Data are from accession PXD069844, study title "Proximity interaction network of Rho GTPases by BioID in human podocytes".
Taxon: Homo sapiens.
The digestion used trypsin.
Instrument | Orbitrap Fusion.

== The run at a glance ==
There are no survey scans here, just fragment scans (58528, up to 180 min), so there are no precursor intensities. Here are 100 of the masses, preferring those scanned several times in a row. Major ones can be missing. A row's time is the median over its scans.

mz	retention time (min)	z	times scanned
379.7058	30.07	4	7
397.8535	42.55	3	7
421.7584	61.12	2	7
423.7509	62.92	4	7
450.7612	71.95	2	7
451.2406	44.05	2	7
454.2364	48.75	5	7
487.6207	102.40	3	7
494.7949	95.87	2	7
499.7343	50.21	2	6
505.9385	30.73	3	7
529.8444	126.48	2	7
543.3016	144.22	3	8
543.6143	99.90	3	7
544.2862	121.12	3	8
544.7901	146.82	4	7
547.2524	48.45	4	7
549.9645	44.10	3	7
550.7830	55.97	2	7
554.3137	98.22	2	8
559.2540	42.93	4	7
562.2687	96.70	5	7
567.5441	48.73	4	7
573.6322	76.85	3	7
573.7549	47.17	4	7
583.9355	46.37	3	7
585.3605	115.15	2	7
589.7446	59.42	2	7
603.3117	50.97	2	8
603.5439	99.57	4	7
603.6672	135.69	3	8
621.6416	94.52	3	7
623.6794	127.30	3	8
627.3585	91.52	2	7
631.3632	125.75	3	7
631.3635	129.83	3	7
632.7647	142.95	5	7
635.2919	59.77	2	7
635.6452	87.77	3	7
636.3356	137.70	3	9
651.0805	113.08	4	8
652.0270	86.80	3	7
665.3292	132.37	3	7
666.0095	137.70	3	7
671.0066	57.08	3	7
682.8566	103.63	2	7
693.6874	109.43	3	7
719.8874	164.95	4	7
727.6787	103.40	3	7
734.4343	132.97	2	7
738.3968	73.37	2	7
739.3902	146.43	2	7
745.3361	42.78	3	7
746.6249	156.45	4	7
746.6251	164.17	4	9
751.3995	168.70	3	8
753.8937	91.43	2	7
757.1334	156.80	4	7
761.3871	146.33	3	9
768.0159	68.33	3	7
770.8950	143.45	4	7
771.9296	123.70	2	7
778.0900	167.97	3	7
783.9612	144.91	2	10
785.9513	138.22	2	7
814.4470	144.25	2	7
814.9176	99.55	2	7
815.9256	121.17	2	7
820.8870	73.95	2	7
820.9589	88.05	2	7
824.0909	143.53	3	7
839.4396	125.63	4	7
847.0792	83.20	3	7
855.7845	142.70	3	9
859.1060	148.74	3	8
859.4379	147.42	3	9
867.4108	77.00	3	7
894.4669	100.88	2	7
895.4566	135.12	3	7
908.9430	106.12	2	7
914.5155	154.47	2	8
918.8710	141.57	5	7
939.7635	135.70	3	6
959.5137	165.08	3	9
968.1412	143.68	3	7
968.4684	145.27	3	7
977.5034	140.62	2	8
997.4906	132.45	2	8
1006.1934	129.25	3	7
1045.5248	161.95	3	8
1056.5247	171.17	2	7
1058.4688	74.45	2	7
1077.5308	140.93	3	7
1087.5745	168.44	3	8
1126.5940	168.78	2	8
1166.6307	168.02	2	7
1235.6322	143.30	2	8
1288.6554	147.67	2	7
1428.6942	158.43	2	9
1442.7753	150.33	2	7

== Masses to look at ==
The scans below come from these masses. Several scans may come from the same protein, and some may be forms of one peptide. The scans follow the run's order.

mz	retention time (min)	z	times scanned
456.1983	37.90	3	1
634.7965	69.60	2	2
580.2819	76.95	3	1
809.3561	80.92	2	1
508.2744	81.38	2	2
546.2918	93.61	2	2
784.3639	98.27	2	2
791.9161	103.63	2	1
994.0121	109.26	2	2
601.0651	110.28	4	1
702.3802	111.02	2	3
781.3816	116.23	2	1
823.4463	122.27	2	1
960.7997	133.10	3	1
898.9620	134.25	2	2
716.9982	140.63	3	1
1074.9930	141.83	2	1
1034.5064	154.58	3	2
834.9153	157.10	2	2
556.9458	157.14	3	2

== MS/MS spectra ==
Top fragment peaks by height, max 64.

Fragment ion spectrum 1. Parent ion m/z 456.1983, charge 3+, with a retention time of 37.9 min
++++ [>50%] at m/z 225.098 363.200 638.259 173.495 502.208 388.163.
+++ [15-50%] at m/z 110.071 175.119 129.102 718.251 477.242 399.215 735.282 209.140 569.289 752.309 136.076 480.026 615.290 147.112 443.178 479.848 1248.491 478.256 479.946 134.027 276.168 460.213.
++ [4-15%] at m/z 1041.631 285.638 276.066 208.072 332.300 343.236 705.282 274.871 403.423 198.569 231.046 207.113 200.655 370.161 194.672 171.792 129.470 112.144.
Candidates:
1. SHYNINC[+58.0055]NSTR (0.99)
Assignments:
| m/z | ion |
|---|---|
| 175.119 | y1 |
| 276.168 | y2 |
| 363.200 | y3 |
| 477.242 | y4 |
| 638.259 | y5 |
| 752.309 | y6 |
| 225.098 | b2 |
| 388.163 | b3 |
| 502.208 | b4 |
| 615.290 | b5 |
| 460.213 | y4-NH3 |
| 735.282 | y6-NH3 |
| 276.066 | internal NC[+58.0055] |
| 110.071 | imm. H |
| 136.076 | imm. Y |

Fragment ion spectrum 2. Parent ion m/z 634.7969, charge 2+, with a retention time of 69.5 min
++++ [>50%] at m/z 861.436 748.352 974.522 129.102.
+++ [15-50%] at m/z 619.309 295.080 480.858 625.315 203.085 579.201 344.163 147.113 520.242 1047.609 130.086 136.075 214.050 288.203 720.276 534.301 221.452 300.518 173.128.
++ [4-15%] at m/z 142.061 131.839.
Candidates:
1. M[+15.9949]M[+15.9949]ILEVDETR (0.99)
Assignments:
| m/z | ion |
|---|---|
| 520.242 | y4 |
| 619.309 | y5 |
| 748.352 | y6 |
| 861.436 | y7 |
| 974.522 | y8 |
| 295.080 | b2 |

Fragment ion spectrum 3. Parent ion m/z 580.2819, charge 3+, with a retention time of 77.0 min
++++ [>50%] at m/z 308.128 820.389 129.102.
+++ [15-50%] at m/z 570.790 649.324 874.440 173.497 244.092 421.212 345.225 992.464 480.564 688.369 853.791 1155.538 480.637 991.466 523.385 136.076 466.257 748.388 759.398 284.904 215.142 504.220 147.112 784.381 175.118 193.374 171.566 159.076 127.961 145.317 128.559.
Candidates:
1. VNENKYENVDLLC[+58.0055]K (0.90)
Assignments:
| m/z | ion |
|---|---|
| 147.112 | y1 |
| 308.128 | y2 |
| 421.212 | y3 |
| 649.324 | y5 |
| 748.388 | y6 |
| 820.389 | y13(2+) |
| 991.466 | b8 |
| 129.102 | y1-H2O |
| 136.076 | imm. Y |
| 992.464 | b8 isotope |

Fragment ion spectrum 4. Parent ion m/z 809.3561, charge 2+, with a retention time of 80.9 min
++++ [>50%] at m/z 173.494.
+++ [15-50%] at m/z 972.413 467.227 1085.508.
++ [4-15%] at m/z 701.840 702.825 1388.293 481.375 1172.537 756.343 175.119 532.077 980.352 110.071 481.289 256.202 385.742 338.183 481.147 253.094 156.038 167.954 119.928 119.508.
Candidates:
1. DTQTSITDSC[+58.0055]AVYR (0.90)
Assignments:
| m/z | ion |
|---|---|
| 175.119 | y1 |
| 338.183 | y2 |
| 756.343 | y6 |
| 972.413 | y8 |
| 1085.508 | y9 |
| 1172.537 | y10 |

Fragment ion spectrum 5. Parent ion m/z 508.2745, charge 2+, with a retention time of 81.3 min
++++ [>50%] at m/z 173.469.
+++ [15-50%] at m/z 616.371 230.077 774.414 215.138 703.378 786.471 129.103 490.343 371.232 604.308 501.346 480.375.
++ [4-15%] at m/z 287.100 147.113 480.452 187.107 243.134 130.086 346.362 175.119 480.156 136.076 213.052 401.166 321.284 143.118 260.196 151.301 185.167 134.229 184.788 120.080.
Candidates:
1. NDGLDIQLK (0.99)
Assignments:
| m/z | ion |
|---|---|
| 147.113 | y1 |
| 260.196 | y2 |
| 501.346 | y4 |
| 616.371 | y5 |
| 786.471 | y7 |
| 230.077 | b2 |
| 287.100 | b3 |
| 129.103 | y1-H2O |
| 130.086 | y1-NH3 |
| 371.232 | y3-NH3 |
| 213.052 | b2-NH3 |
| 401.166 | internal DGLD |

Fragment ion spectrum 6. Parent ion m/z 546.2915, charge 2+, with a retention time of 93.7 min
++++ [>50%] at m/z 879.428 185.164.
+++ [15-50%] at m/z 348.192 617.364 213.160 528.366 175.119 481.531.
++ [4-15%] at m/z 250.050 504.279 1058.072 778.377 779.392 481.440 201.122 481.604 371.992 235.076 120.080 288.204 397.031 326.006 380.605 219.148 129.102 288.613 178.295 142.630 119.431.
Candidates:
1. LVTC[+58.0055]LESLR (0.99)
Assignments:
| m/z | ion |
|---|---|
| 175.119 | y1 |
| 288.204 | y2 |
| 504.279 | y4 |
| 617.364 | y5 |
| 778.377 | y6 |
| 879.428 | y7 |
| 213.160 | b2 |
| 185.164 | a2 |
| 201.122 | internal VT |

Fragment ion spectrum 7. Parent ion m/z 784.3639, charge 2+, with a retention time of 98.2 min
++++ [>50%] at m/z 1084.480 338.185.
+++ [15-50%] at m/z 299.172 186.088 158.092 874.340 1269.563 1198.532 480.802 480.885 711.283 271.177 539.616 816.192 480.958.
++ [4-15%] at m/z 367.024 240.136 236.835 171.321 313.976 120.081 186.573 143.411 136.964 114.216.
Candidates:
1. NALANPLYC[+58.0055]PDYR (0.99)
Assignments:
| m/z | ion |
|---|---|
| 338.185 | y2 |
| 711.283 | y5 |
| 874.340 | y6 |
| 1084.480 | y8 |
| 1198.532 | y9 |
| 1269.563 | y10 |
| 186.088 | b2 |
| 299.172 | b3 |
| 158.092 | a2 |
| 271.177 | a3 |

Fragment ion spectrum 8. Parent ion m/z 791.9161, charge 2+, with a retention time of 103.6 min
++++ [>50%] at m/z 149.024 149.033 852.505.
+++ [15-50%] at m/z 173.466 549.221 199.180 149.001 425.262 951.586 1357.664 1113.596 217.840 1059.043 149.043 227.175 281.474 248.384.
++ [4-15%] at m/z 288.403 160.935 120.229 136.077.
Candidates:
1. LIDEC[+58.0055]VSQIVLHR (0.90)
Assignments:
| m/z | ion |
|---|---|
| 425.262 | y3 |
| 852.505 | y7 |
| 951.586 | y8 |
| 227.175 | b2 |
| 199.180 | a2 |

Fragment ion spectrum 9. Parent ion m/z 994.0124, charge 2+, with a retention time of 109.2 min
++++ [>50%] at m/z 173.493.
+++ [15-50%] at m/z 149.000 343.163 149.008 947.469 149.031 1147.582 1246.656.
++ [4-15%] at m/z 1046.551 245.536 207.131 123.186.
Candidates:
1. DVQIGDIVTVGEC[+58.0055]RPLSK (0.60)
Assignments:
| m/z | ion |
|---|---|
| 947.469 | y8 |
| 1147.582 | y10 |
| 1246.656 | y11 |
| 343.163 | b3 |

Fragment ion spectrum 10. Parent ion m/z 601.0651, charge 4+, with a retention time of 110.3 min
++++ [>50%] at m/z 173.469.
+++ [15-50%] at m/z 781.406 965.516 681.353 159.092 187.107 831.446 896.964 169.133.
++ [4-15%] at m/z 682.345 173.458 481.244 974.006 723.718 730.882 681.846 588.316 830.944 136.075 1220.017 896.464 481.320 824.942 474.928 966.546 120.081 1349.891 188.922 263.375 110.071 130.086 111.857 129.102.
Candidates:
1. DVQIGDIVTVGEC[+58.0055]RPLSK[+58.0055]TVR (0.35)
Assignments:
| m/z | ion |
|---|---|
| 588.316 | y9(2+) |
| 681.353 | y11(2+) |
| 730.882 | y12(2+) |
| 781.406 | y13(2+) |
| 830.944 | y14(2+) |
| 187.107 | a2 |
| 831.446 | y14(2+) isotope |

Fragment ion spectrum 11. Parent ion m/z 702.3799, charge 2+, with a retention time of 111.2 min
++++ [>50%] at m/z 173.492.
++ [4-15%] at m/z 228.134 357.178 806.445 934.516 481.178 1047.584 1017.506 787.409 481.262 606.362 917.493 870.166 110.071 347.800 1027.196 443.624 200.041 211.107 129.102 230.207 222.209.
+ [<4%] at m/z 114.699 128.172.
Candidates:
1. INELQAELQAFK (0.90)
Assignments:
| m/z | ion |
|---|---|
| 606.362 | y5 |
| 806.445 | y7 |
| 1047.584 | y9 |
| 228.134 | b2 |
| 357.178 | b3 |
| 129.102 | y1-H2O |
| 211.107 | b2-NH3 |

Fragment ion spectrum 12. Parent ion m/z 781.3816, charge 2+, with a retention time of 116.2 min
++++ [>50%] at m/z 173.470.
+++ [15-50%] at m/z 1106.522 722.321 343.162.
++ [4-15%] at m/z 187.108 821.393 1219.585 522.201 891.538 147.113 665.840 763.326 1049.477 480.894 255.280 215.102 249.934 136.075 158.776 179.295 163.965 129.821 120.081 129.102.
Candidates:
1. DVQIGDIVTVGEC[+58.0055]R (0.99)
Assignments:
| m/z | ion |
|---|---|
| 522.201 | y4 |
| 722.321 | y6 |
| 821.393 | y7 |
| 1049.477 | y9 |
| 1106.522 | y10 |
| 1219.585 | y11 |
| 215.102 | b2 |
| 343.162 | b3 |
| 187.108 | a2 |

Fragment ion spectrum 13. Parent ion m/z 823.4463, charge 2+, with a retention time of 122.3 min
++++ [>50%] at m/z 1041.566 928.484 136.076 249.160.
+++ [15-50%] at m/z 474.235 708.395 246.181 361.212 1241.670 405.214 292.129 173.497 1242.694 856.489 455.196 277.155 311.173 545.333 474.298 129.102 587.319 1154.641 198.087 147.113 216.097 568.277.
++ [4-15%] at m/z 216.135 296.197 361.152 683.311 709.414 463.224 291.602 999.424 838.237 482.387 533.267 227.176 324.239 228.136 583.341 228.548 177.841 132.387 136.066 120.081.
Candidates:
1. LYQSIIGYYAIDVK (0.99)
Assignments:
| m/z | ion |
|---|---|
| 147.113 | y1 |
| 246.181 | y2 |
| 361.212 | y3 |
| 474.298 | y4 |
| 545.333 | y5 |
| 708.395 | y6 |
| 928.484 | y8 |
| 1041.566 | y9 |
| 1154.641 | y10 |
| 1241.670 | y11 |
| 277.155 | b2 |
| 405.214 | b3 |
| 129.102 | y1-H2O |
| 474.235 | b4-H2O |
| 587.319 | b5-H2O |
| 249.160 | a2 |
| 198.087 | internal QS-H2O |
| 216.097 | internal QS |
| 227.176 | internal II |
| 292.129 | internal YQ |
| 455.196 | internal GYYA |
| 136.076 | imm. Y |

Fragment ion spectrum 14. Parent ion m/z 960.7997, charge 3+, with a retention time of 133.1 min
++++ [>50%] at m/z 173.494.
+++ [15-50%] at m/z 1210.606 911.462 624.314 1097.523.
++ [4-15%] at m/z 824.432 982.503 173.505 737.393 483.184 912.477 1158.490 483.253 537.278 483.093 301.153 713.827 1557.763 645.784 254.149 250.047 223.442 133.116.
Candidates:
1. VLSGQDDEEQGLTAQVLDASSLSFNTR (0.90)
Assignments:
| m/z | ion |
|---|---|
| 537.278 | y4 |
| 624.314 | y5 |
| 737.393 | y6 |
| 824.432 | y7 |
| 911.462 | y8 |
| 982.503 | y9 |
| 1097.523 | y10 |
| 1210.606 | y11 |
| 1158.490 | b11 |
| 301.153 | internal TAQ |

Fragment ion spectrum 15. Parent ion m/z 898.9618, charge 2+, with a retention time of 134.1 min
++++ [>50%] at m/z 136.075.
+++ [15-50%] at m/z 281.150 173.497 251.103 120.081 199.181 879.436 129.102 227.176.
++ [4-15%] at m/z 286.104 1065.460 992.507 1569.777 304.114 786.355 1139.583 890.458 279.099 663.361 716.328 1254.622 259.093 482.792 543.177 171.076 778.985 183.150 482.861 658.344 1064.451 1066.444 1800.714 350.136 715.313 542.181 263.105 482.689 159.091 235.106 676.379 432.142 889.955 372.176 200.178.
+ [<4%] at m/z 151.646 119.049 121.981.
Candidates:
1. KVSVEDFLTDLNNFR (0.90)
Assignments:
| m/z | ion |
|---|---|
| 663.361 | y5 |
| 879.436 | y7 |
| 992.507 | y8 |
| 1139.583 | y9 |
| 1254.622 | y10 |
| 1569.777 | y13 |
| 658.344 | b6 |
| 200.178 | a2 |
| 889.955 | prec-H2O(2+) |
| 890.458 | prec-NH3(2+) |
| 120.081 | imm. F |

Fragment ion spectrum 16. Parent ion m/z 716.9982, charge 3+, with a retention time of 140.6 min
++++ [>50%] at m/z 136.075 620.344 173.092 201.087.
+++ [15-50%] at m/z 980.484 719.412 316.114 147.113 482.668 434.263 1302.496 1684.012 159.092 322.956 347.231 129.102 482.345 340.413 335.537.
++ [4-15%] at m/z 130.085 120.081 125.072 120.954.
Candidates:
1. AELDEAYDVYNM[+15.9949]VWSTVK (0.90)
Assignments:
| m/z | ion |
|---|---|
| 147.113 | y1 |
| 347.231 | y3 |
| 434.263 | y4 |
| 620.344 | y5 |
| 719.412 | y6 |
| 980.484 | y8 |
| 201.087 | b2 |
| 129.102 | y1-H2O |
| 130.085 | y1-NH3 |
| 173.092 | a2 |
| 316.114 | internal DEA |
| 136.075 | imm. Y |
| 159.092 | imm. W |

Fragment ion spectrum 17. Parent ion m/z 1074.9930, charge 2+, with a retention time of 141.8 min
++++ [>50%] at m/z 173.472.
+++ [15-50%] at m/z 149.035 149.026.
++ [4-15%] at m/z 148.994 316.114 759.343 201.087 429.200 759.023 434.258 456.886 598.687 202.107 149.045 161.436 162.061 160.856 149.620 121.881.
Candidates:
1. AELDEAYDVYNM[+15.9949]VWSTVK (0.60)
Assignments:
| m/z | ion |
|---|---|
| 434.258 | y4 |
| 201.087 | b2 |
| 429.200 | b4 |

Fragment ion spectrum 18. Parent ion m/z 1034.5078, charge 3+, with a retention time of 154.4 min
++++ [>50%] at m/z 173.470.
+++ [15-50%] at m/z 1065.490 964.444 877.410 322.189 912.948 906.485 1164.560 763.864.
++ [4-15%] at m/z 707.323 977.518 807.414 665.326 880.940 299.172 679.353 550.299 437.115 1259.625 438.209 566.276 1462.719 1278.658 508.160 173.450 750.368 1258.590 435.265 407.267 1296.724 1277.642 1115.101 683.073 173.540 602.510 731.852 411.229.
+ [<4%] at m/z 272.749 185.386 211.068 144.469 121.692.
Candidates:
1. HNSVQLQVAC[+58.0055]M[+15.9949]QLINALVTSPDDLDFR (0.99)
Assignments:
| m/z | ion |
|---|---|
| 322.189 | y2 |
| 550.299 | y4 |
| 665.326 | y5 |
| 877.410 | y7 |
| 964.444 | y8 |
| 1065.490 | y9 |
| 1164.560 | y10 |
| 1277.642 | y11 |
| 1462.719 | y13 |
| 731.852 | y13(2+) |
| 438.209 | b4 |
| 566.276 | b5 |
| 679.353 | b6 |
| 807.414 | b7 |
| 906.485 | b8 |
| 977.518 | b9 |
| 707.323 | b12(2+) |
| 763.864 | b13(2+) |
| 912.948 | b16(2+) |
| 1259.625 | y11-H2O |
| 299.172 | internal QVA |
| 437.115 | internal C[+58.0055]M[+15.9949]Q |

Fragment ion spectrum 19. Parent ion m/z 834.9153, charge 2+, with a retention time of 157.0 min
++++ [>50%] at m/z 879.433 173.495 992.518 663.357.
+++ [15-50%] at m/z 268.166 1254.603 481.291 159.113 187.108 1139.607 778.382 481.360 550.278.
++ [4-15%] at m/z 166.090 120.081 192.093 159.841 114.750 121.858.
Relative to scan 15, this peptide measures about 128.09 Da lighter. Recurring here: scan 15's y5, y7, y8, y9 and y10.
Candidates:
1. VSVEDFLTDLNNFR (0.99)
Assignments:
| m/z | ion |
|---|---|
| 550.278 | y4 |
| 663.357 | y5 |
| 778.382 | y6 |
| 879.433 | y7 |
| 992.518 | y8 |
| 1139.607 | y9 |
| 1254.603 | y10 |
| 187.108 | b2 |
| 268.166 | b3-H2O |
| 159.113 | a2 |
| 120.081 | imm. F |

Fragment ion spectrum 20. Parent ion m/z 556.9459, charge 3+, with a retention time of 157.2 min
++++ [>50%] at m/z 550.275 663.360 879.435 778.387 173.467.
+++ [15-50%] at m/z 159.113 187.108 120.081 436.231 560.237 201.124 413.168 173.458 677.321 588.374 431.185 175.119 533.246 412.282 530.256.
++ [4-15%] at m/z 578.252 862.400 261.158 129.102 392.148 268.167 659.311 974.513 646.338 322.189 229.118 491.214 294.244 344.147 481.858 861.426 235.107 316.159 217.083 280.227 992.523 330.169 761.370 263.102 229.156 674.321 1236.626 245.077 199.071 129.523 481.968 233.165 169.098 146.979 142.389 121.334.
The same neutral mass as scan 19, in a different charge state and at about the same time. Shared peaks include scan 19's b2, y4, y5, y6, y7 and y8.
Candidates:
1. VSVEDFLTDLNNFR (0.99)
Assignments:
| m/z | ion |
|---|---|
| 175.119 | y1 |
| 322.189 | y2 |
| 436.231 | y3 |
| 550.275 | y4 |
| 663.360 | y5 |
| 778.387 | y6 |
| 879.435 | y7 |
| 992.523 | y8 |
| 187.108 | b2 |
| 530.256 | b5 |
| 677.321 | b6 |
| 533.246 | y4-NH3 |
| 646.338 | y5-NH3 |
| 761.370 | y6-NH3 |
| 861.426 | y7-H2O |
| 862.400 | y7-NH3 |
| 974.513 | y8-H2O |
| 169.098 | b2-H2O |
| 268.167 | b3-H2O |
| 659.311 | b6-H2O |
| 159.113 | a2 |
| 199.071 | internal TD-H2O |
| 201.124 | internal VE-CO |
| 217.083 | internal TD |
| 229.118 | internal VE |
| 235.107 | internal DF-CO |
| 245.077 | internal ED |
| 263.102 | internal DF |
| 330.169 | internal LTD |
| 344.147 | internal VED |
| 392.148 | internal EDF |
| 491.214 | internal VEDF |
| 120.081 | imm. F |

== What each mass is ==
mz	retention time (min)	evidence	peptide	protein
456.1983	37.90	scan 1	SHYNINC[+58.0055]NSTR	DIAPH3
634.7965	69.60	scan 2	M[+15.9949]M[+15.9949]ILEVDETR	DIAPH3
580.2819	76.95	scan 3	VNENKYENVDLLC[+58.0055]K	DIAPH3
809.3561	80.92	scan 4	DTQTSITDSC[+58.0055]AVYR	SRPRB
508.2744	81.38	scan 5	NDGLDIQLK	DIAPH3
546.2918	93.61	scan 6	LVTC[+58.0055]LESLR	DIAPH3
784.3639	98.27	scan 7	NALANPLYC[+58.0055]PDYR	UQCRC2
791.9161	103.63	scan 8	LIDEC[+58.0055]VSQIVLHR	DIAPH3
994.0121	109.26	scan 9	DVQIGDIVTVGEC[+58.0055]RPLSK (uncertain)	RPS11, if the peptide is right
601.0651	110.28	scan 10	DVQIGDIVTVGEC[+58.0055]RPLSK[+58.0055]TVR (only a guess)	RPS11, if the peptide is right
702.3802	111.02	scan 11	INELQAELQAFK	DIAPH3
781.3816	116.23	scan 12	DVQIGDIVTVGEC[+58.0055]R	RPS11
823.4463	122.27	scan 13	LYQSIIGYYAIDVK	DIAPH3
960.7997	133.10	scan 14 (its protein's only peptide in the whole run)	VLSGQDDEEQGLTAQVLDASSLSFNTR	SFT2D1 (rests on one peptide)
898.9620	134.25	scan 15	KVSVEDFLTDLNNFR	DIAPH3
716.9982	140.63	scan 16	AELDEAYDVYNM[+15.9949]VWSTVK	DIAPH3
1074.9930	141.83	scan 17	AELDEAYDVYNM[+15.9949]VWSTVK (uncertain)	DIAPH3, if the peptide is right
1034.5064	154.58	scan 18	HNSVQLQVAC[+58.0055]M[+15.9949]QLINALVTSPDDLDFR	DIAPH3
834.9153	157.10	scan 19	VSVEDFLTDLNNFR	DIAPH3
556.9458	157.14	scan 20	VSVEDFLTDLNNFR	DIAPH3

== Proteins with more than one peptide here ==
- Scans 1, 2, 3, 5, 6, 8, 11, 13, 15, 16, 18, 19 and 20: 12 peptides of Protein diaphanous homolog 3 (DIAPH3, Q9NSV4). These scans cover residues 192-200, 332-358, 382-390, 412-429, 460-472, 537-548, 668-681, 739-748, 977-1005 and 1119-1129 of its 1193 residues. Scan 17 may belong here too.